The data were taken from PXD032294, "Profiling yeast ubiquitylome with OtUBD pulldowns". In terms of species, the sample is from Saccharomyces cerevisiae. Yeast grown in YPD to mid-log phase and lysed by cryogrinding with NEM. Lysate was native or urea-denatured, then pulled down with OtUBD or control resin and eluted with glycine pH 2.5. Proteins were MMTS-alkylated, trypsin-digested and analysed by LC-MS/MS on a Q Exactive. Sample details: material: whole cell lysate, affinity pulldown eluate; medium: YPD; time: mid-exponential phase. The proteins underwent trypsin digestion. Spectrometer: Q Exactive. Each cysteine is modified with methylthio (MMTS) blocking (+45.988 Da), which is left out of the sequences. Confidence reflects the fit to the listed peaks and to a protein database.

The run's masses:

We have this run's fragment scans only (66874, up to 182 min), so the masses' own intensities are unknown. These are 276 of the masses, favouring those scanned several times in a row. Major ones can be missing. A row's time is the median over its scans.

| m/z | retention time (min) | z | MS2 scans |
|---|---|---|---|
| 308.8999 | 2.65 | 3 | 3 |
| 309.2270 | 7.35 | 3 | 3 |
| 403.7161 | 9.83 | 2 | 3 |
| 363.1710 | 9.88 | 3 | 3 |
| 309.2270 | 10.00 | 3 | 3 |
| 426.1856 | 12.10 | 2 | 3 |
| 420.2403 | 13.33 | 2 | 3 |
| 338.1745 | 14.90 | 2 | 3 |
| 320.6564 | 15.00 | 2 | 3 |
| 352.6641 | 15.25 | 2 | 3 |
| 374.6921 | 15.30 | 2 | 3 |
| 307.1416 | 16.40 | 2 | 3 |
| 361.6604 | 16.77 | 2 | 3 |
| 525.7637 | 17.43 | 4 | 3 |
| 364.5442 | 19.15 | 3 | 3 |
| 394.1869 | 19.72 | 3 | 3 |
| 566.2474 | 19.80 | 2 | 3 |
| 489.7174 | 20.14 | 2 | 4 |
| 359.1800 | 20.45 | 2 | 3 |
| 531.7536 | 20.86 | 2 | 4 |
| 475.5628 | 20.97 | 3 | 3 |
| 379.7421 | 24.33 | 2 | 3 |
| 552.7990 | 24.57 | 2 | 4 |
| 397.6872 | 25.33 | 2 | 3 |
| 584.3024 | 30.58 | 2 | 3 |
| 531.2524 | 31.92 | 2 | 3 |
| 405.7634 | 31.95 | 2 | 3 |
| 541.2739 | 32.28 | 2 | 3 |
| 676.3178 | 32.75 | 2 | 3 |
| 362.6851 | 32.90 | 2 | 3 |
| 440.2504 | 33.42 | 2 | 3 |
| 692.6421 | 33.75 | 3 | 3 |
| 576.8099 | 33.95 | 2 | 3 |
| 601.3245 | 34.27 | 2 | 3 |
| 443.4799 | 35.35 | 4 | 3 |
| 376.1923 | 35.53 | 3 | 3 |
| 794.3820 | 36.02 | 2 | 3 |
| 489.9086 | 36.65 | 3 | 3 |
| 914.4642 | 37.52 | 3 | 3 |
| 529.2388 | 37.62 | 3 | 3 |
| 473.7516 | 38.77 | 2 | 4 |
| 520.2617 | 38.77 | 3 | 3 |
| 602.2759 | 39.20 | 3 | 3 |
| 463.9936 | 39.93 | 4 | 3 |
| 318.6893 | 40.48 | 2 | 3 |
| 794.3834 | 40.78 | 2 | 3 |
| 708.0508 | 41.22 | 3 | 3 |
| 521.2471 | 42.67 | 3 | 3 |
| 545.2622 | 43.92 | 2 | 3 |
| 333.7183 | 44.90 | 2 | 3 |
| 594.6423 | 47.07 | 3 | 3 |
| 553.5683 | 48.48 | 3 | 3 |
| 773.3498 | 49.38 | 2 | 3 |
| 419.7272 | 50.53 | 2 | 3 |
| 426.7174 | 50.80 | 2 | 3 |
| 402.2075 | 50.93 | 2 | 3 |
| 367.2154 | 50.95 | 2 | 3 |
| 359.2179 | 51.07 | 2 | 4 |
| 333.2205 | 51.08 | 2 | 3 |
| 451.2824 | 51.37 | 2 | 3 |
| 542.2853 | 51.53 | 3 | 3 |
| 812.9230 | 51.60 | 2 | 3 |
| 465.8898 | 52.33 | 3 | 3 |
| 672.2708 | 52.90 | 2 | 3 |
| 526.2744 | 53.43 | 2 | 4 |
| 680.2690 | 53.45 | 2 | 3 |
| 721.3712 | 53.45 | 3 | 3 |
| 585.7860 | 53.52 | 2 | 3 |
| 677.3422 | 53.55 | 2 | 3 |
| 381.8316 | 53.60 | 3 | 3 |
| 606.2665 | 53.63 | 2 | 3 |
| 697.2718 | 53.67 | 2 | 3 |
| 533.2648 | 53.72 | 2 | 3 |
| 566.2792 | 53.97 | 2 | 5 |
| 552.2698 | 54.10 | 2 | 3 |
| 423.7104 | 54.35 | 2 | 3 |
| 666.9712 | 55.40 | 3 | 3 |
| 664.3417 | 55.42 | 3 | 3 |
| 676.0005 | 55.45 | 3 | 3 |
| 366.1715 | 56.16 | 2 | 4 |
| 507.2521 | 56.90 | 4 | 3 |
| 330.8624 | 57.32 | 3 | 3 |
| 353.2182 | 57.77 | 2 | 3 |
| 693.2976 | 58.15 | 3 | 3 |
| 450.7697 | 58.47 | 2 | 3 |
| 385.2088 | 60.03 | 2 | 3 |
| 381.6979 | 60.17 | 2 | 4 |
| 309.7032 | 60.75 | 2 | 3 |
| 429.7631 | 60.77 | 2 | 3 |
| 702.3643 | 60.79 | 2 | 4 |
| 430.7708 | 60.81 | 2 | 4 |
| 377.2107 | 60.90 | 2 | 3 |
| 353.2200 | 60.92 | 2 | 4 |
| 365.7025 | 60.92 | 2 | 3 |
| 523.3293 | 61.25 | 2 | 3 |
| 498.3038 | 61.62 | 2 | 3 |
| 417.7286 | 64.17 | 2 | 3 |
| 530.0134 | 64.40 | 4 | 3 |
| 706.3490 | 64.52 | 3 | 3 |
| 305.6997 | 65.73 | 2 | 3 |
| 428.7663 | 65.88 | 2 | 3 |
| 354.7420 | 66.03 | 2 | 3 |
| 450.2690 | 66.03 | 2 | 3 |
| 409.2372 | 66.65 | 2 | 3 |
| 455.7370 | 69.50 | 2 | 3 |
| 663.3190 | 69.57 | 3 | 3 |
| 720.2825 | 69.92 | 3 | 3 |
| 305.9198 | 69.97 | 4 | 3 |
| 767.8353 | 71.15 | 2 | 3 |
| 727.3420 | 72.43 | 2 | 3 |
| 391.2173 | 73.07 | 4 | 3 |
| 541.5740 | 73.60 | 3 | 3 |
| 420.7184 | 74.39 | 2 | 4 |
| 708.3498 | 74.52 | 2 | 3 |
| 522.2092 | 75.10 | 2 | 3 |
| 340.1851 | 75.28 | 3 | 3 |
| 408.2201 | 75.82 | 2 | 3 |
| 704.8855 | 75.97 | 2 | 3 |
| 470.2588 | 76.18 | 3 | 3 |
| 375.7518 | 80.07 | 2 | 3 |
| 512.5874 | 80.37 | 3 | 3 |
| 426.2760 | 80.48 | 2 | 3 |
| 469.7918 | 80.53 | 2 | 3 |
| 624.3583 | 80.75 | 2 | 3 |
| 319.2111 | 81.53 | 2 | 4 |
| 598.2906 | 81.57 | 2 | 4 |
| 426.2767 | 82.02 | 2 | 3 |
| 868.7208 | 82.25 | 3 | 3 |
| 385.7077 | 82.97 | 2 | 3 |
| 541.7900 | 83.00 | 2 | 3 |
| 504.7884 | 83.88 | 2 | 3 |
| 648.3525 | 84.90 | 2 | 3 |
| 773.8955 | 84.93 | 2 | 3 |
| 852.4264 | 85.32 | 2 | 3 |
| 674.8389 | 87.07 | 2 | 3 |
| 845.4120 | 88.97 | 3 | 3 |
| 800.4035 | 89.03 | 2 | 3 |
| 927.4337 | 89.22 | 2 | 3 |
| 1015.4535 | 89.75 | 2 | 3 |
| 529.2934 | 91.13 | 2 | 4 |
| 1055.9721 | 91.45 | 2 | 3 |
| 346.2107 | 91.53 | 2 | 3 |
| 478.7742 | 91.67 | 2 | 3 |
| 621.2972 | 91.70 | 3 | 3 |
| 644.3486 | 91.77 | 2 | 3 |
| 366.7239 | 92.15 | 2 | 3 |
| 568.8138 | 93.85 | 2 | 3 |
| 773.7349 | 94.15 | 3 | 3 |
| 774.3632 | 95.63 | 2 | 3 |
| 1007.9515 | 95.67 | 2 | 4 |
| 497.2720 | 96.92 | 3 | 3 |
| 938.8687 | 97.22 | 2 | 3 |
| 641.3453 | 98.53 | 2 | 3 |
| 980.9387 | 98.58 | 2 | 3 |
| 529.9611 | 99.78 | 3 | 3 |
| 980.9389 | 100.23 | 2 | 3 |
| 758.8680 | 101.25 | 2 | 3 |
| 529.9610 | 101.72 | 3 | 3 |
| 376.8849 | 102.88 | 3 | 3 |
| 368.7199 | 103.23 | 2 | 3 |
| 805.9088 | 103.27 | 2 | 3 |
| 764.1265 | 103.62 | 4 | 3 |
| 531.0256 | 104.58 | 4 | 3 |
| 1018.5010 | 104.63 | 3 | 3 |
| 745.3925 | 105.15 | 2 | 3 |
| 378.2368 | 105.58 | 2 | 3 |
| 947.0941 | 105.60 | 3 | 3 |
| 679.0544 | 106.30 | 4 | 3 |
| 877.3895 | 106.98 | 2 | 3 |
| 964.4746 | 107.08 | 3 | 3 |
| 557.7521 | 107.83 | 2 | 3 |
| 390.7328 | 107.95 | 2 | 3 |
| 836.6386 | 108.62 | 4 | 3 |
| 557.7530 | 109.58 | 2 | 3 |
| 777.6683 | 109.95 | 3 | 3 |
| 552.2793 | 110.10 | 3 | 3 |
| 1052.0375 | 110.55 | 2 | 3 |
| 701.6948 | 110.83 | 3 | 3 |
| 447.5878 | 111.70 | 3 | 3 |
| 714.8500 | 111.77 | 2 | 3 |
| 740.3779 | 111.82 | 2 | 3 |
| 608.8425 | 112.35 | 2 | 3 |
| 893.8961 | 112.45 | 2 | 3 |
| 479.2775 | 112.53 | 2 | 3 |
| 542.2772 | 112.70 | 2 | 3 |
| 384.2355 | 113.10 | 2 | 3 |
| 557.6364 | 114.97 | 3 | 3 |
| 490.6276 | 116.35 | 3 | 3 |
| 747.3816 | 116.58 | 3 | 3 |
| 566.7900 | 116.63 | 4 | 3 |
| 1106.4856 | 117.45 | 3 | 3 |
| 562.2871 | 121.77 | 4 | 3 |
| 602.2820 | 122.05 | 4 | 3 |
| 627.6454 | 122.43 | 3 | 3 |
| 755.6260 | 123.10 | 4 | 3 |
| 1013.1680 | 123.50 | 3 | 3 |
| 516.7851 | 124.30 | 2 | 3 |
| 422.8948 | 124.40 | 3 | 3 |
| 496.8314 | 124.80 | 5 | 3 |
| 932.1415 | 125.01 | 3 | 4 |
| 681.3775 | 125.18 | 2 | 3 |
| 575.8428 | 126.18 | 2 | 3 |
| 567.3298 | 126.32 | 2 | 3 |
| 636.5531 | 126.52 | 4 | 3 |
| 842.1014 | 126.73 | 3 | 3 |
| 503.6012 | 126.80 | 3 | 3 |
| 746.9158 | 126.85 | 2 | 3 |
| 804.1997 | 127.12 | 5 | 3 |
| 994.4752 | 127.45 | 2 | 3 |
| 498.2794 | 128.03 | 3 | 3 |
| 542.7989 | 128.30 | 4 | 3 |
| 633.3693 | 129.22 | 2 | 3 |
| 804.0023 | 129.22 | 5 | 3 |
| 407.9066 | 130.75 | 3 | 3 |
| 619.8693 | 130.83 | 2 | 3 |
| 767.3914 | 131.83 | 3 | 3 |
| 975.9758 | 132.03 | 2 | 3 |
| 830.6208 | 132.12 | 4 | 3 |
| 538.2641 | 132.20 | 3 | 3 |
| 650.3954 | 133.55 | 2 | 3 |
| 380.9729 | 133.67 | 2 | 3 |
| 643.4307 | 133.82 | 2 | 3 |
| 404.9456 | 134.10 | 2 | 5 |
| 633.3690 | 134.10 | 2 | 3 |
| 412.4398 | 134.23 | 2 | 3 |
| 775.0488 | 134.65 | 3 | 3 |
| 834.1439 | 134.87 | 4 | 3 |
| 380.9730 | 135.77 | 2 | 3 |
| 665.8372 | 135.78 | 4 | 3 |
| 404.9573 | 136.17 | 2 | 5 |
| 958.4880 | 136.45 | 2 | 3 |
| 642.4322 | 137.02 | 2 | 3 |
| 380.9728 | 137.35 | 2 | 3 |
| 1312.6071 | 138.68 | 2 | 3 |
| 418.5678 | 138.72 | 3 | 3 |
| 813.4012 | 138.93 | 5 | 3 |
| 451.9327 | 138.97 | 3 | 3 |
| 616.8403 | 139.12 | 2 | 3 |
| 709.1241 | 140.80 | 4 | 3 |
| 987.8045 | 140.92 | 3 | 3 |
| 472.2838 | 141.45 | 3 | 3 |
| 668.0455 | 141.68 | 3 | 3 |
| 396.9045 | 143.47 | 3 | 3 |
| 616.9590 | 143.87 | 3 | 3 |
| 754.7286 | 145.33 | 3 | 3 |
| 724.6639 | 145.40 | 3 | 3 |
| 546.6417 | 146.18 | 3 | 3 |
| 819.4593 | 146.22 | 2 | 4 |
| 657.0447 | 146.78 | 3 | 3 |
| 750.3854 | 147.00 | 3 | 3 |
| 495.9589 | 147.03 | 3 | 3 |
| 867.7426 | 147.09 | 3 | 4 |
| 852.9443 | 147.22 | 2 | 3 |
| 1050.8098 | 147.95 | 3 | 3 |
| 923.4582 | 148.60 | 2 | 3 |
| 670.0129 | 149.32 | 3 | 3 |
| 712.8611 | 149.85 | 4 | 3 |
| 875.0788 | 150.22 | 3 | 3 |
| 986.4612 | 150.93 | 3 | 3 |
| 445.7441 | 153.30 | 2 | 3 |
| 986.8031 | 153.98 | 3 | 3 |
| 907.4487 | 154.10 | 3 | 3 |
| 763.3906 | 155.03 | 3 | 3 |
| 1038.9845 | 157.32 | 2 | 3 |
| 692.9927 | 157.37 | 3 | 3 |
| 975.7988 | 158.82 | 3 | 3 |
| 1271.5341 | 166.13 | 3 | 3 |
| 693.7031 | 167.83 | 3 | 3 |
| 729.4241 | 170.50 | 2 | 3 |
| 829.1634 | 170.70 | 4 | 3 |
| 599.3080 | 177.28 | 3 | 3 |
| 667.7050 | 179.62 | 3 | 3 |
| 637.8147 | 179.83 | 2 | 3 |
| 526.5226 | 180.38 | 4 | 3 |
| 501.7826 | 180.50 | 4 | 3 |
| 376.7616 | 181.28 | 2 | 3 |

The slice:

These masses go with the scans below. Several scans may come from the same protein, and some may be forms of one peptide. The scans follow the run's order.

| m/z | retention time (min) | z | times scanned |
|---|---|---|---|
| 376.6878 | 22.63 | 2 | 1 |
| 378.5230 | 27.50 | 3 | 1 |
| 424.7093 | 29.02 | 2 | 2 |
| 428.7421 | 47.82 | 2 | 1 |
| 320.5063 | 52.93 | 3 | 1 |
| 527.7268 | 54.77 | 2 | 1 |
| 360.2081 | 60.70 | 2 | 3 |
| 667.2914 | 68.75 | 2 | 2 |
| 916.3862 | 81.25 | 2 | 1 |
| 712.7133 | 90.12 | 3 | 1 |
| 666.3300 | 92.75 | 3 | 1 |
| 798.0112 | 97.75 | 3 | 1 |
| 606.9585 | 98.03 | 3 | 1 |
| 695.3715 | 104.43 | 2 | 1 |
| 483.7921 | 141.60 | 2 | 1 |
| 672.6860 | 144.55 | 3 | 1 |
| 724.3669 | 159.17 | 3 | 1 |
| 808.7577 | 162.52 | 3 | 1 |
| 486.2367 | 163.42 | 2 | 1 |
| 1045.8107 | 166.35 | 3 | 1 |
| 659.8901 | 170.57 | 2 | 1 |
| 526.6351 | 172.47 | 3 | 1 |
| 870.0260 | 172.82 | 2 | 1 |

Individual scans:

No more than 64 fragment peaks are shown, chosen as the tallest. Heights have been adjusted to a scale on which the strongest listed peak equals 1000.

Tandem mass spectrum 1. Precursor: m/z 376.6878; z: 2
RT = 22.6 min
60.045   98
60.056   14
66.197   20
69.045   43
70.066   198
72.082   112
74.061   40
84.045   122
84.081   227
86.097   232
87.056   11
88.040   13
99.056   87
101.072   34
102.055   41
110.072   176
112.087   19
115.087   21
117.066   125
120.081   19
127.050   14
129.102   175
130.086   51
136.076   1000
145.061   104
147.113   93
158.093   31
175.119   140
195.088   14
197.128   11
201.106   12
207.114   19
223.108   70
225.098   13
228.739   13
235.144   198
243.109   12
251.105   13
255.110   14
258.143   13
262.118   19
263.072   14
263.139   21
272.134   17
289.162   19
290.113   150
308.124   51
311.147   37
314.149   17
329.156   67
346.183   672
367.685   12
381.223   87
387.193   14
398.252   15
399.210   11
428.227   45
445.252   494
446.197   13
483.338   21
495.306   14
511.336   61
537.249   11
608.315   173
Annotated peaks:
175.119,y1 +R
289.162,y2 +N
346.183,y3 +G
445.252,y4 +V
608.315,y5 +Y
145.061,b2 +GS
308.124,b3 +Y
158.093,y1-17
272.134,y2-17
329.156,y3-17
428.227,y4-17
127.050,b2-18
290.113,b3-18
117.066,a2
367.685,precursor-18^2
223.108,int SY-28
235.144,int YV-28
251.105,int SY
263.139,int YV
60.045,immonium S
72.082,immonium V
87.056,immonium N
112.087,immonium R-17
136.076,immonium Y
Match: GSYVGNR
Assignment confidence: almost certain
From: Alcohol dehydrogenase 1 (ADH1, P00330) (or a close relative)

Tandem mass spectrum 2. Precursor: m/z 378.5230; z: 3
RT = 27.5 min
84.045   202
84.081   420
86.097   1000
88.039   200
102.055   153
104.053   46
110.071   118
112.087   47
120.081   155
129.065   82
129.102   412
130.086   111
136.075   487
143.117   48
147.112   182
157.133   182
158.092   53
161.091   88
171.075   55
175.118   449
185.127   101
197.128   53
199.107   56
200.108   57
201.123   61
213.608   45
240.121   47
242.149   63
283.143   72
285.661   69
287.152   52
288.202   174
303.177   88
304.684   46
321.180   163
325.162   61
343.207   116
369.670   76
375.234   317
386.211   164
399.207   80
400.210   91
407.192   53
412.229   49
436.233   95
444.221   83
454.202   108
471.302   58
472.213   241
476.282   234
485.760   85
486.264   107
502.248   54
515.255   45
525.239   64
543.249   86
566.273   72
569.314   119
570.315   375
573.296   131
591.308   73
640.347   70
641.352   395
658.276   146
Annotated peaks:
175.118,y1 +R
288.202,y2 +L
375.234,y3 +S
476.282,y4 +T
591.308,y5 +D
472.213,b4
543.249,b5 +A
658.276,b6 +D
158.092,y1-17
573.296,y5-18
287.152,y5-18^2
325.162,b3-18
454.202,b4-18
525.239,b5-18
102.055,a1
444.221,a4
515.255,a5
84.045,immonium E-18
86.097,immonium L/I
88.039,immonium D
112.087,immonium R-17
Match: ERGEADTSLR
Assignment confidence: almost certain
From: Actin-related protein 3 (ARP3, P47117)
Apparently also in the isolation window: IAGIHSR/2 at m/z 377.22, with b2 185.127, b3 242.149, y3 399.207, y5 569.314, y6 640.347

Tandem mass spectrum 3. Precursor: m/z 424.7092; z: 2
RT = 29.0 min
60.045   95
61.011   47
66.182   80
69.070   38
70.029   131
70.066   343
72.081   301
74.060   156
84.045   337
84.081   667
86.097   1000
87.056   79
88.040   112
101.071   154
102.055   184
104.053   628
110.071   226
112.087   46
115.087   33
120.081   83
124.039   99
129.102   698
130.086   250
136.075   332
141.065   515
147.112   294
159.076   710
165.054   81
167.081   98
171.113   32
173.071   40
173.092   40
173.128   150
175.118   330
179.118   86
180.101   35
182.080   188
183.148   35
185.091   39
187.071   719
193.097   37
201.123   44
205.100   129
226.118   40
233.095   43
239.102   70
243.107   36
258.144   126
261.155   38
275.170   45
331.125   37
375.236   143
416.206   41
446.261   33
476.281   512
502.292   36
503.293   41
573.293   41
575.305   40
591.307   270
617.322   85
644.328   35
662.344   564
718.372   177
Against scan 2, the neutral mass is about 285.14 Da lighter. Recurring here: that scan's y1, y3, y4 and y5. Moved by the same mass: scan 2's b4 to 187.071 (b2 here).
Annotated peaks:
175.118,y1 +R
375.236,y3 +SL
476.281,y4 +T
591.307,y5 +D
662.344,y6 +A
187.071,b2 +GE
573.293,y5-18
644.328,y6-18
159.076,a2
60.045,immonium S
74.060,immonium T
84.045,immonium E-18
86.097,immonium L/I
88.040,immonium D
102.055,immonium E
112.087,immonium R-17
Match: GEADTSLR
Assignment confidence: almost certain
From: Actin-related protein 3 (ARP3, P47117)

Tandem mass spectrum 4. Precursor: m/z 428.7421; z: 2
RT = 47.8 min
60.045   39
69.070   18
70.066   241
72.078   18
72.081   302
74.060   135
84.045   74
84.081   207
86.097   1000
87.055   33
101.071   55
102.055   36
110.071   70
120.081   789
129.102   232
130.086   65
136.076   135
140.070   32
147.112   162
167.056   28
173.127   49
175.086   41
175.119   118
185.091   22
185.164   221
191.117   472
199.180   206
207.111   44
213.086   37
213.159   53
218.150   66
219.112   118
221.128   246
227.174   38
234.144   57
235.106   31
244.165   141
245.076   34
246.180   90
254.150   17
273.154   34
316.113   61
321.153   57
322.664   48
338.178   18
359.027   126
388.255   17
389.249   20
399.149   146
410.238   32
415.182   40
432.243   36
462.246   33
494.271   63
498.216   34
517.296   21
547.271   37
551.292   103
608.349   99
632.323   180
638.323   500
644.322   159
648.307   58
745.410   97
Annotated peaks:
147.112,y1 +K
246.180,y2 +V
432.243,y4 +AD
547.271,y5 +D
644.322,y6 +P
322.664,y6^2
213.159,b2 +VL
129.102,y1-18
130.086,y1-17
185.164,a2
399.149,int PDAD
498.216,int PDADV
70.066,immonium P
72.081,immonium V
84.081,immonium K-17
86.097,immonium L/I
Match: VLPDADVK
Assignment confidence: highly likely
From: Nucleoporin NUP192 (NUP192, P47054)

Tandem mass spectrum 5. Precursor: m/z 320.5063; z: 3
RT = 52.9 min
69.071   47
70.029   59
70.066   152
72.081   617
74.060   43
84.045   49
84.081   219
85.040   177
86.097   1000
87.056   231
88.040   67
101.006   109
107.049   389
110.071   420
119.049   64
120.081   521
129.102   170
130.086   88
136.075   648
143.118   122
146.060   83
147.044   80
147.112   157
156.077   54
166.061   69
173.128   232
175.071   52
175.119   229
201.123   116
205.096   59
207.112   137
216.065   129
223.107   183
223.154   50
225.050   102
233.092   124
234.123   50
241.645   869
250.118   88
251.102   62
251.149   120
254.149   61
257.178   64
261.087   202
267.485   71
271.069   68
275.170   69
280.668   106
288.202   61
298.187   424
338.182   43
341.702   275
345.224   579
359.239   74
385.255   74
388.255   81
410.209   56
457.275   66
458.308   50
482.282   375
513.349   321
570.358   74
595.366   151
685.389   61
Annotated peaks:
175.119,y1 +R
288.202,y2 +L
345.224,y3 +G
482.282,y4 +H
241.645,y4^2
595.366,y5 +L
298.187,y5^2
341.702,y6^2 +S
261.087,b2-17
87.056,a1
250.118,a2
173.128,int SL-28
201.123,int SL
223.107,int YS-28
223.154,int LH-28
233.092,int YS-18
251.102,int YS
251.149,int LH
338.182,int SLH
86.097,immonium L/I
110.071,immonium H
136.075,immonium Y
Match: NYSLHGLR
Assignment confidence: almost certain
From: Nucleoporin NUP192 (NUP192, P47054)

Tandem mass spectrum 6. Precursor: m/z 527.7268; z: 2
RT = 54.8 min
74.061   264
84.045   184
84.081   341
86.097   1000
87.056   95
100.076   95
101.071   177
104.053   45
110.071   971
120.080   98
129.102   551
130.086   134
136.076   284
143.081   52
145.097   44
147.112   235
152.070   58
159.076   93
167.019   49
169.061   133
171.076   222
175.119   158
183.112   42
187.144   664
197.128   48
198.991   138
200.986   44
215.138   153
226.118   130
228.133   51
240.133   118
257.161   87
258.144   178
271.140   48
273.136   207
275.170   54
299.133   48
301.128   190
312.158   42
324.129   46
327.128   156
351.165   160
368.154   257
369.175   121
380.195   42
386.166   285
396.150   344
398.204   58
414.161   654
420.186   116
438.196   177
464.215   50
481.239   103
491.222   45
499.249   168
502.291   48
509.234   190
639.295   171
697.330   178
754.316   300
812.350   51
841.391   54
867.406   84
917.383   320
Annotated peaks:
175.119,y1 +R
639.295,y5
754.316,y6 +D
917.383,y7 +Y
301.128,b2 +HY
273.136,a2
74.061,immonium T
86.097,immonium L/I
110.071,immonium H
136.076,immonium Y
Match: HYDTLTCR
Assignment confidence: almost certain
From: Transcriptional regulator MET32 (MET32, Q12041)

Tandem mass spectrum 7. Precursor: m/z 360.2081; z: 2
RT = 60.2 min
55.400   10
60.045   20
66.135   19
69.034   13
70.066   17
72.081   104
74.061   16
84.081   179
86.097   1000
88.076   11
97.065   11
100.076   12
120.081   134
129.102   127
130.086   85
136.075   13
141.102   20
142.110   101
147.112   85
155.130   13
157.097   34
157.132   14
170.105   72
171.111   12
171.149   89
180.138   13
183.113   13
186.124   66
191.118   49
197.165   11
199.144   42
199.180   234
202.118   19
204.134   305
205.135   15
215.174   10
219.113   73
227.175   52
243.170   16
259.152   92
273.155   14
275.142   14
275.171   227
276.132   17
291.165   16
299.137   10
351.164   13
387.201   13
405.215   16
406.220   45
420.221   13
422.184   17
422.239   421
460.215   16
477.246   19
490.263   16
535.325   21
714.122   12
Annotated peaks: no ion series assigned
Match: unidentified

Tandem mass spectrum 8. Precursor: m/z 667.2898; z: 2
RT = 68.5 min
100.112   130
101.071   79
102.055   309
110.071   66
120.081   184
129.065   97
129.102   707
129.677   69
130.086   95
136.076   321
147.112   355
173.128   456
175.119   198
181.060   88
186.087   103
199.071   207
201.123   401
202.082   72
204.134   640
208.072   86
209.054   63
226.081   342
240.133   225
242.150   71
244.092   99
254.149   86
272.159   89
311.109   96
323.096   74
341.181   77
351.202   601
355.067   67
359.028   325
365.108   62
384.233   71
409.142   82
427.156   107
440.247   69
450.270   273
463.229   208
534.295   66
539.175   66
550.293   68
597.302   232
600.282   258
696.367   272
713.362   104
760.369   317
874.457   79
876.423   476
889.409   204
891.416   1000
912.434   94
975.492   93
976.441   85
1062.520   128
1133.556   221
Annotated peaks:
147.112,y1 +K
204.134,y2 +G
351.202,y3 +F
450.270,y4 +V
597.302,y5 +M(ox)
760.369,y6 +Y
889.409,y7 +E
976.441,y8 +S
244.092,b2 +EN
129.102,y1-18
130.086,y1-17
696.367,y6-64
226.081,b2-18
427.156,b4-18
102.055,a1
120.081,immonium F
136.076,immonium Y
Match: ENNSEYM(ox)VFGK
Assignment confidence: almost certain
From: Nucleoporin NUP192 (NUP192, P47054)

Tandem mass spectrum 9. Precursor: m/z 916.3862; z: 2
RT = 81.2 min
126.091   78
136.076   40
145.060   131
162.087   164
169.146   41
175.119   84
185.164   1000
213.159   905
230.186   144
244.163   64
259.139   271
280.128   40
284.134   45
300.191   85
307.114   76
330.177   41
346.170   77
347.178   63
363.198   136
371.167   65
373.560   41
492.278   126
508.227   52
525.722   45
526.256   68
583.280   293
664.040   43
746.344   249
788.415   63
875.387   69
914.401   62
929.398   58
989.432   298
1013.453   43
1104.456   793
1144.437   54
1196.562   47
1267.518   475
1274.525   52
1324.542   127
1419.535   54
Annotated peaks: no ion series assigned
Match: no confident match

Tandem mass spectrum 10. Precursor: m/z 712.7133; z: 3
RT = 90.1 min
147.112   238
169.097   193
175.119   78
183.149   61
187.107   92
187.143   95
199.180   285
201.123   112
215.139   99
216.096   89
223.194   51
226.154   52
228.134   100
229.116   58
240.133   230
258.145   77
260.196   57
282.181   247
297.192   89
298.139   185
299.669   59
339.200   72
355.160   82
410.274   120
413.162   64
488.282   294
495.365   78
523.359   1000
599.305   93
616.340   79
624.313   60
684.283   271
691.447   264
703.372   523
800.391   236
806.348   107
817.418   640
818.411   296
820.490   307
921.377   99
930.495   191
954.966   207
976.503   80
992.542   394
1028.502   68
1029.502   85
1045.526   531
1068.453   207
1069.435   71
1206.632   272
Annotated peaks:
147.112,y1 +K
260.196,y2 +I
488.282,y5 +GGN
616.340,y6 +Q
703.372,y7 +S
817.418,y8 +N
930.495,y9 +I
1045.526,y10 +D
226.154,b2 +KP
297.192,b3 +A
410.274,b4 +L
523.359,b5 +I
691.447,b7 +PA
820.490,b8 +E
992.542,b10 +N(deam)G
1206.632,b12 +VD
800.391,y8-17
1028.502,y10-17
495.365,a5
169.097,int PA
201.123,int DI-28
216.096,int SQ
228.134,int IN
229.116,int DI
282.181,int PAL
298.139,int PAE
413.162,int PAEN(deam)
1029.502,y10-17 isotope
Match: KPALIPAEN(deam)GVDINSQGGNIK
Assignment confidence: highly likely
From: Transcriptional regulator MET32 (MET32, Q12041)

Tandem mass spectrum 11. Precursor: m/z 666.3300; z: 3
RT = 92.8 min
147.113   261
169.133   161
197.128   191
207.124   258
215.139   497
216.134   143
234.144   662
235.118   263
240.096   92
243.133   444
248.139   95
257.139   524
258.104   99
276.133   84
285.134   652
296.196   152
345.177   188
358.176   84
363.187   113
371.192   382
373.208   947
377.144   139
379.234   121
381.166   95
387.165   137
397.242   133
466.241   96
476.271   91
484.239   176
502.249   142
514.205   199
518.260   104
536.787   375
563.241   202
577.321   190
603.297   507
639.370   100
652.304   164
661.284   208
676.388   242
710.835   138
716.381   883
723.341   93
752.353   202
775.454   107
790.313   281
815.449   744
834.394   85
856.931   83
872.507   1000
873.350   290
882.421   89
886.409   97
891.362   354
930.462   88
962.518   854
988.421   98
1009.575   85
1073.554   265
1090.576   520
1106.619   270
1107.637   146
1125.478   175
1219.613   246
Annotated peaks:
147.113,y1 +K
234.144,y2 +S
363.187,y3 +E
476.271,y4 +I
577.321,y5 +T
676.388,y6 +V
775.454,y7 +V
872.507,y8 +P
1009.575,y9 +H
1106.619,y10 +P
856.931,y15^2
930.462,y16^2 +F
285.134,b2 +HF
514.205,b4 +ND
790.313,b6 +FE
891.362,b7 +T
988.421,b8 +P
1125.478,b9 +H
563.241,b9^2
710.835,b12^2 +PVV
882.421,b15^2 +TIE
216.134,y2-18
345.177,y3-18
381.166,b3-18
873.350,b7-18
752.353,b13-18^2
257.139,a2
169.133,int PV-28
197.128,int PV
207.124,int PH-28
215.139,int TI
235.118,int PH
296.196,int PVV
377.144,int FND
397.242,int PVVT
639.370,int PVVTIE
Match: HFNDFETPHPVVTIESK
Assignment confidence: almost certain
From: Low-affinity Fe(2+) transport protein (FET4, P40988)
Apparently also in the isolation window: IEQFVITEPEK/2 at m/z 666.86, with b2 243.133, b3 371.192, y3 373.208, y4 502.249, b4 518.260, y5 603.297, y6 716.381, y7 815.449, y8 962.518, y9 1090.576, y10 1219.613

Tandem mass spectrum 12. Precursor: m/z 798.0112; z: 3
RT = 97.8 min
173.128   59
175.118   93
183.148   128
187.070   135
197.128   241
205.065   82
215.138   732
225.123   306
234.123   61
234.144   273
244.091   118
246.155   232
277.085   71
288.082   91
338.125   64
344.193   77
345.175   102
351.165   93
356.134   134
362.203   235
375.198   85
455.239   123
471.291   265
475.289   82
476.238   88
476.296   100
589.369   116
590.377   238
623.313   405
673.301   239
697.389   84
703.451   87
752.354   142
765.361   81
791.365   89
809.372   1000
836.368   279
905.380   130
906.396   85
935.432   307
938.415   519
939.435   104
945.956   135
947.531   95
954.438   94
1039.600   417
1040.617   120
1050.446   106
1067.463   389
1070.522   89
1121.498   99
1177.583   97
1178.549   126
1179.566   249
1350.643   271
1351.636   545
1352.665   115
Annotated peaks:
175.118,y1 +R
246.155,y2 +A
375.198,y3 +E
476.238,y4 +T
623.313,y5 +F
752.354,y6 +E
809.372,y7 +G
938.415,y8 +E
1067.463,y9 +E
455.239,b4
673.301,b5 +W(diox)
836.368,b6 +Y
935.432,b7 +V
1121.498,b9 +GE
791.365,y7-18
1050.446,y9-17
244.091,int GEG
Match: AFVHW(diox)YVGEGM(ox)EEGEFTEAR
Assignment confidence: highly likely
From: Tubulin alpha-1 chain (TUB1, P09733) (or a close relative)

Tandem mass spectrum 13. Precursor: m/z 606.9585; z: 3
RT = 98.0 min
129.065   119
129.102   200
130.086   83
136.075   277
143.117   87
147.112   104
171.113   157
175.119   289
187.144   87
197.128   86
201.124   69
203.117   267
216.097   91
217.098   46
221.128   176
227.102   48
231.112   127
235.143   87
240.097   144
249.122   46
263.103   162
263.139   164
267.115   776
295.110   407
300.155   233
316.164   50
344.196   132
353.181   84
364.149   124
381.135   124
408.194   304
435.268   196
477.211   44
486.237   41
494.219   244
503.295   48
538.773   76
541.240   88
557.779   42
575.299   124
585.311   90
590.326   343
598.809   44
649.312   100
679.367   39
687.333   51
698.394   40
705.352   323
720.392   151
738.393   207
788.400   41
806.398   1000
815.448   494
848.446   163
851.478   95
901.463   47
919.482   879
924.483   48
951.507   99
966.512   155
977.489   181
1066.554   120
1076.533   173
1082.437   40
Annotated peaks:
175.119,y1 +R
381.135,y3 +CG
494.219,y4 +I
720.392,y6 +IL
848.446,y7 +Q
977.489,y8 +E
557.779,y9^2 +H
240.097,b2-17
353.181,b3-17
477.211,b8-18^2
541.240,b9-18^2
Match: QQLM(ox)STHEQILICGR
Assignment confidence: highly likely
From: Low-affinity Fe(2+) transport protein (FET4, P40988)

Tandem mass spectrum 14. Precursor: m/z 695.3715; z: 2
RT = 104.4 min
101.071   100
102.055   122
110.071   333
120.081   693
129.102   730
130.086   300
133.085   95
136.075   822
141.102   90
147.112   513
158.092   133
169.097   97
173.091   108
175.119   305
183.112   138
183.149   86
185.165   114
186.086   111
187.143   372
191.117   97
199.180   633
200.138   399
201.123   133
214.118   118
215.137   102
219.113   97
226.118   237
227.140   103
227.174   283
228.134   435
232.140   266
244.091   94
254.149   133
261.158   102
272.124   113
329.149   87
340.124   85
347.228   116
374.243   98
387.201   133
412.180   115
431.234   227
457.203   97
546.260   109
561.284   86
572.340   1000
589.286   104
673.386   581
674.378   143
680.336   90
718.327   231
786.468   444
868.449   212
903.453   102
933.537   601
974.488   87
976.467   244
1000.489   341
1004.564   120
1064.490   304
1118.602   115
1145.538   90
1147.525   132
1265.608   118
Annotated peaks:
147.112,y1 +K
347.228,y3 +SI
572.340,y5 +PQ
673.386,y6 +T
786.468,y7 +L
933.537,y8 +F
272.124,b3 +GDV
457.203,b5 +NA
129.102,y1-18
130.086,y1-17
101.071,immonium Q
120.081,immonium F
Match: GDVNAFLTPQSIK
Assignment confidence: almost certain
From: Non-selective voltage-gated ion channel 2 (POR2, P40478)

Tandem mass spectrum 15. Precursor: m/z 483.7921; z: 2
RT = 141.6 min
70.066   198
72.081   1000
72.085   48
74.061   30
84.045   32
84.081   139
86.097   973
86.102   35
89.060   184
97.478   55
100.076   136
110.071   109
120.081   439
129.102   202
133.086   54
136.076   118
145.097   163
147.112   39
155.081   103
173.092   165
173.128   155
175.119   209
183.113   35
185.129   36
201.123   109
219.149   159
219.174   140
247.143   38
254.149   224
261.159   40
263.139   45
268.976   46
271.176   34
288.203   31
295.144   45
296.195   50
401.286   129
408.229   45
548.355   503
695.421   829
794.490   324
Annotated peaks:
175.119,y1 +R
288.203,y2 +I
401.286,y3 +L
548.355,y4 +F
695.421,y5 +F
794.490,y6 +V
173.092,b2 +AT
271.176,y2-17
155.081,b2-18
254.149,b3-18
145.097,a2
173.128,int TV-28
183.113,int TV-18
201.123,int TV
219.149,int VF-28
247.143,int VF
261.159,int FL
295.144,int FF
408.229,int FFL
72.081,immonium V
74.061,immonium T
86.097,immonium L/I
120.081,immonium F
Match: ATVFFLIR
Assignment confidence: almost certain
From: Nucleoporin NUP192 (NUP192, P47054)

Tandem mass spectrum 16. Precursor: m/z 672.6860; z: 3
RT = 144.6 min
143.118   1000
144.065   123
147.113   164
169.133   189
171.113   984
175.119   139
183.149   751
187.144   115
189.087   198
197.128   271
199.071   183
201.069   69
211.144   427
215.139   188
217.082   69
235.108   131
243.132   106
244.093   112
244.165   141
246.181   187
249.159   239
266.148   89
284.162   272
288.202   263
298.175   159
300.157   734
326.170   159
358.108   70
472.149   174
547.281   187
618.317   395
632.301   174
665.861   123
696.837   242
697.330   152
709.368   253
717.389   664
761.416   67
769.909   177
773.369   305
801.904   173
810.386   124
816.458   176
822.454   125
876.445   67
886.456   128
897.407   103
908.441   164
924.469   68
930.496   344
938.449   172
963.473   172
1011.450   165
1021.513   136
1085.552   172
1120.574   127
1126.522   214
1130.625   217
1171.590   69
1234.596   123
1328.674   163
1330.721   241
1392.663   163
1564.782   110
Annotated peaks:
175.119,y1 +R
773.369,y6
886.456,y7 +I
1234.596,y10 +SNF
1392.663,y12 +SA
696.837,y12^2
801.904,y14^2 +PI
171.113,b2 +GL
300.157,b3 +E
709.368,y6-64
822.454,y7-64
1328.674,y12-64
769.909,y14-64^2
143.118,a2
298.175,int PIS
Match: GLELPISASNFISNHIM(ox)R isolated at M+1
Assignment confidence: highly likely
From: Translation machinery-associated protein 64 (TMA64, Q04600)

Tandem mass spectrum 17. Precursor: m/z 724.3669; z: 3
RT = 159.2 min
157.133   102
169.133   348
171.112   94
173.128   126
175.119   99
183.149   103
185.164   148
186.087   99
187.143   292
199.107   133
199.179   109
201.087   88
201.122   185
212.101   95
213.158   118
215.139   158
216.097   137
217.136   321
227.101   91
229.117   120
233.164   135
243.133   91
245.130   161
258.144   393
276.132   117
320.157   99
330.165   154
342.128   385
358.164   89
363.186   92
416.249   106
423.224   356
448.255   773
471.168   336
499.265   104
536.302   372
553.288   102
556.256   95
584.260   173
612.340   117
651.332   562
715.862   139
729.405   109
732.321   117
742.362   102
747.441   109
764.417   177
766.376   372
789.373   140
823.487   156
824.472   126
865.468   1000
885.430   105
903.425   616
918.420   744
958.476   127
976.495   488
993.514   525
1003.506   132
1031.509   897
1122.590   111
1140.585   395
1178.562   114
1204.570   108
Annotated peaks:
423.224,y3 +FEK
536.302,y4 +L
651.332,y5 +D
764.417,y6 +I
865.468,y7 +T
993.514,y8 +Q
1140.585,y9 +F
448.255,b4
789.373,b7 +PED
918.420,b8 +E
1031.509,b9 +L
1178.562,b10 +F
258.144,y2-18
976.495,y8-17
1122.590,y9-18
1003.506,a9
187.143,int TI-28
199.107,int PE-28
201.122,int ID-28
215.139,int TI
227.101,int PE
229.117,int ID
243.133,int EL
276.132,int FQ
320.157,int YGV
330.165,int TID
342.128,int PED
471.168,int PEDE
Match: KYGVPEDELFQTIDLFEK
Assignment confidence: almost certain
From: Transgelin (SCP1, Q08873)

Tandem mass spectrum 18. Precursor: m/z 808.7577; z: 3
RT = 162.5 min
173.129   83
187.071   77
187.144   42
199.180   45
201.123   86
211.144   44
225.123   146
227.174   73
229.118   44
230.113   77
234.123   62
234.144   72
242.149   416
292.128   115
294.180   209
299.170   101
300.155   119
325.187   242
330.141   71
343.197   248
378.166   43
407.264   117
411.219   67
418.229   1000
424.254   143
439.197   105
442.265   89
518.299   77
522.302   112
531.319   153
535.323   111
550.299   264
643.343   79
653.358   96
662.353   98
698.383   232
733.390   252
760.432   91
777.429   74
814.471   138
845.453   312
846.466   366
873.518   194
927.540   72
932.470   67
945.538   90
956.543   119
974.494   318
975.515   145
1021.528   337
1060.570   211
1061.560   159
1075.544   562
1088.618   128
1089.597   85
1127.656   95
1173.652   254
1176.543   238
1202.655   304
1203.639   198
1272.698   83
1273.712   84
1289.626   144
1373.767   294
Annotated peaks:
294.180,y2 +FK
407.264,y3 +I
535.323,y4 +Q
698.383,y5 +Y
845.453,y6 +F
974.494,y7 +E
1075.544,y8 +T
187.071,b2 +GE
300.155,b3 +I
550.299,b5 +LH
760.432,b7 +PL
873.518,b8 +L
1202.655,b11 +TNN
518.299,y4-17
522.302,a5
330.141,int TNN
378.166,int FTE
439.197,int FYQ
442.265,int LLTN
653.358,int PLLTNN
Match: GEILHPLLTNNFTEFYQIFK
Assignment confidence: almost certain
From: Translation machinery-associated protein 64 (TMA64, Q04600)

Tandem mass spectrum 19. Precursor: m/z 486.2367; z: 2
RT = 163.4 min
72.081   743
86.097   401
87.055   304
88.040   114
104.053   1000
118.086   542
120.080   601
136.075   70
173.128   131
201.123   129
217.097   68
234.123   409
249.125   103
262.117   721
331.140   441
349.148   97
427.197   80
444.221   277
Annotated peaks:
118.086,y1 +V
249.125,y2 +M
262.117,b2 +NF
349.148,b3 +S
331.140,b3-18
444.221,b4-18
87.055,a1
234.123,a2
173.128,int SL-28
201.123,int SL
72.081,immonium V
86.097,immonium L/I
104.053,immonium M
120.080,immonium F
Match: NFSLFNMV
Assignment confidence: almost certain
From: Actin-related protein 3 (ARP3, P47117)

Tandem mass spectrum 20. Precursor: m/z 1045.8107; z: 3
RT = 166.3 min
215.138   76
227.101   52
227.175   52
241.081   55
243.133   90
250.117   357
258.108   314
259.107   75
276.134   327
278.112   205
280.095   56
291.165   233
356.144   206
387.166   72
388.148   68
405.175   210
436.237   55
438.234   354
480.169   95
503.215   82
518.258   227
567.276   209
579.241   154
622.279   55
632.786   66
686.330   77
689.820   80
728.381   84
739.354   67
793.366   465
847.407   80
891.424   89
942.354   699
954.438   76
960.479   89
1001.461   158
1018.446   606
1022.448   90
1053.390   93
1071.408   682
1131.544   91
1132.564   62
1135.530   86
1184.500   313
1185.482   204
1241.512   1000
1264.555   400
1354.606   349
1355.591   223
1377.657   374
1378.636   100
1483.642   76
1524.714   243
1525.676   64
Annotated peaks:
291.165,y3 +SGK
438.234,y4 +F
567.276,y5 +E
793.366,y7 +PE
942.354,y8 +C
1071.408,y9 +E
1184.500,y10 +I
1241.512,y11 +G
1354.606,y12 +L
1483.642,y13 +E
278.112,b2 +NY
480.169,b4 +SD
579.241,b5 +V
1022.448,b9
1135.530,b10 +L
1264.555,b11 +E
632.786,b11^2
1377.657,b12 +L
1524.714,b13 +F
891.424,b15^2 +QE
1053.390,y9-18
503.215,b9-17^2
250.117,a2
215.138,int LE-28
227.101,int PE
243.133,int LE
258.108,int QE
276.134,int FQ
356.144,int PEE
387.166,int FQE-18
405.175,int FQE
518.258,int ELFQ
Match: NYSDVAKEDLELFQELGIECPEEFSGK
Assignment confidence: almost certain
From: Low-affinity Fe(2+) transport protein (FET4, P40988)

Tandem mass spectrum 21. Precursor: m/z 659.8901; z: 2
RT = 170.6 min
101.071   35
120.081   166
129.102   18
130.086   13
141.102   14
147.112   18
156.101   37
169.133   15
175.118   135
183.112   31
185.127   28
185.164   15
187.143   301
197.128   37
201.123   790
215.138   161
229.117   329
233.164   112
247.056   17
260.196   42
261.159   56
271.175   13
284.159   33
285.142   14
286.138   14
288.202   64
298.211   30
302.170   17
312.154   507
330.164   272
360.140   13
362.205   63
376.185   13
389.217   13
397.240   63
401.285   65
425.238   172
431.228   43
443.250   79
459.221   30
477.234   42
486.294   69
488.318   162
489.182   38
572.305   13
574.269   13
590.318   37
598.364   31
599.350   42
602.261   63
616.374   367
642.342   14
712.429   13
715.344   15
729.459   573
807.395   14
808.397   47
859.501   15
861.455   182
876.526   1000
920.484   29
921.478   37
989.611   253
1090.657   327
Annotated peaks:
175.118,y1 +R
288.202,y2 +L
401.285,y3 +L
488.318,y4 +S
616.374,y5 +Q
729.459,y6 +I
876.526,y7 +F
989.611,y8 +L
1090.657,y9 +T
229.117,b2 +DI
330.164,b3 +T
443.250,b4 +L
590.318,b5 +F
271.175,y2-17
598.364,y5-18
599.350,y5-17
712.429,y6-17
859.501,y7-17
312.154,b3-18
425.238,b4-18
572.305,b5-18
201.123,a2
302.170,a3
187.143,int IT-28
197.128,int IT-18
215.138,int IT
233.164,int LF-28
261.159,int LF
362.205,int TLF
389.217,int FIQ
101.071,immonium Q
120.081,immonium F
Match: DITLFIQSLLR
Assignment confidence: almost certain
From: Actin-related protein 3 (ARP3, P47117)

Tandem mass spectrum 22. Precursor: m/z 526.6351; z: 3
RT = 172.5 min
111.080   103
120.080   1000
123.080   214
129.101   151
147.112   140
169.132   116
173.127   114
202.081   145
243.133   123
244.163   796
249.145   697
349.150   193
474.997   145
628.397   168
Annotated peaks:
147.112,y1 +K
244.163,y2 +P
628.397,y6
202.081,b2 +SN
349.150,b3 +F
129.101,y1-18
243.133,int LE
120.080,immonium F
Match: SNFILEVFGTIIPK
Assignment confidence: highly likely
From: Nucleoporin NUP192 (NUP192, P47054)

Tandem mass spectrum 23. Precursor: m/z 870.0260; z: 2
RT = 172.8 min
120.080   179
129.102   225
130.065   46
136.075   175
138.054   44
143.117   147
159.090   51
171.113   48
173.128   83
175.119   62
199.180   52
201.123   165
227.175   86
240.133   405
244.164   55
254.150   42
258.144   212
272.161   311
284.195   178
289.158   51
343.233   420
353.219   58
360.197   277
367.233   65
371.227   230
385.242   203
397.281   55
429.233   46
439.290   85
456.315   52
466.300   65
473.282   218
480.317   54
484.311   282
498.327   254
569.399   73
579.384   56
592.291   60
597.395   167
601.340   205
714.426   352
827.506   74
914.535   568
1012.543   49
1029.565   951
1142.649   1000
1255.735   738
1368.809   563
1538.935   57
Annotated peaks:
175.119,y1 +R
289.158,y2 +N
360.197,y3 +A
473.282,y4 +L
601.340,y5 +Q
714.426,y6 +I
827.506,y7 +L
914.535,y8 +S
1029.565,y9 +D
1142.649,y10 +L
1255.735,y11 +L
1368.809,y12 +L
1538.935,y14 +GI
201.123,b2 +VT
258.144,b3 +G
371.227,b4 +I
484.311,b5 +L
597.395,b6 +L
1012.543,y9-17
240.133,b3-18
353.219,b4-18
466.300,b5-18
579.384,b6-18
173.128,a2
343.233,a4
456.315,a5
569.399,a6
143.117,int GI-28
171.113,int GI
199.180,int IL-28
227.175,int IL
254.150,int TGI-18
272.161,int TGI
284.195,int GIL
385.242,int TGIL
397.281,int GILL
429.233,int LLDS
Match: VTGILLLDSLIQLANR
Assignment confidence: almost certain
From: Nucleoporin NUP192 (NUP192, P47054)

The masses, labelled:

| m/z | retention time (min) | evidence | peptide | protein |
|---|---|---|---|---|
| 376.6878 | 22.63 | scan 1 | GSYVGNR | ADH1 (or a close relative) |
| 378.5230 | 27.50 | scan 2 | ERGEADTSLR | ARP3 |
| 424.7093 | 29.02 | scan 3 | GEADTSLR | ARP3 |
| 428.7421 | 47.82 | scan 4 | VLPDADVK | NUP192 |
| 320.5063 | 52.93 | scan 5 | NYSLHGLR | NUP192 |
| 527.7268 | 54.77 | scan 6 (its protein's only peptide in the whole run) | HYDTLTCR | MET32 (rests on one peptide) |
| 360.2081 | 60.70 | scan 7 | no label | - |
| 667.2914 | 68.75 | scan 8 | ENNSEYM(ox)VFGK | NUP192 |
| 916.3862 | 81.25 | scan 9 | no label | - |
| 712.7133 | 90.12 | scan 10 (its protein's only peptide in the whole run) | KPALIPAEN(deam)GVDINSQGGNIK | MET32 (rests on one peptide) |
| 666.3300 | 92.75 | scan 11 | HFNDFETPHPVVTIESK | FET4 |
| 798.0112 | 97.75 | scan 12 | AFVHW(diox)YVGEGM(ox)EEGEFTEAR | TUB1 (or a close relative) |
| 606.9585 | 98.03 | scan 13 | QQLM(ox)STHEQILICGR | FET4 |
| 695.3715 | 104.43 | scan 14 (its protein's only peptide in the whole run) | GDVNAFLTPQSIK | POR2 (rests on one peptide) |
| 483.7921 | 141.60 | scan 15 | ATVFFLIR | NUP192 |
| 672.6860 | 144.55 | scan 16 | GLELPISASNFISNHIM(ox)R isolated at M+1 | TMA64 |
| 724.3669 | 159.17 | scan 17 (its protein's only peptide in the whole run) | KYGVPEDELFQTIDLFEK | SCP1 (rests on one peptide) |
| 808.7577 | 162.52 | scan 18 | GEILHPLLTNNFTEFYQIFK | TMA64 |
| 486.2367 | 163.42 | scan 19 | NFSLFNMV | ARP3 |
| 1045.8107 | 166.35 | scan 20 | NYSDVAKEDLELFQELGIECPEEFSGK | FET4 |
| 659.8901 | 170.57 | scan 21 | DITLFIQSLLR | ARP3 |
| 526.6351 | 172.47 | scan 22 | SNFILEVFGTIIPK | NUP192 |
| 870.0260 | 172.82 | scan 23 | VTGILLLDSLIQLANR | NUP192 |

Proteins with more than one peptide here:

- Scans 2, 3, 19 and 21: 4 peptides of Actin-related protein 3 (ARP3, P47117). These scans cover residues 237-257 and 442-449 of its 449 residues.
- Scans 4, 5, 8, 15, 22 and 23: 6 peptides of Nucleoporin NUP192 (NUP192, P47054). These scans cover residues 246-253, 723-733, 903-910, 1325-1338, 1454-1469 and 1520-1527 of its 1683 residues.
- Scans 6 and 10: 2 peptides of Transcriptional regulator MET32 (MET32, Q12041). These scans cover residues 48-68 and 144-151 of its 191 residues.
- Scans 11, 13 and 20: 3 peptides of Low-affinity Fe(2+) transport protein (FET4, P40988). These scans cover residues 145-159, 324-340 and 418-444 of its 552 residues.
- Scans 16 and 18: 2 peptides of Translation machinery-associated protein 64 (TMA64, Q04600). These scans cover residues 256-273 and 438-457 of its 565 residues.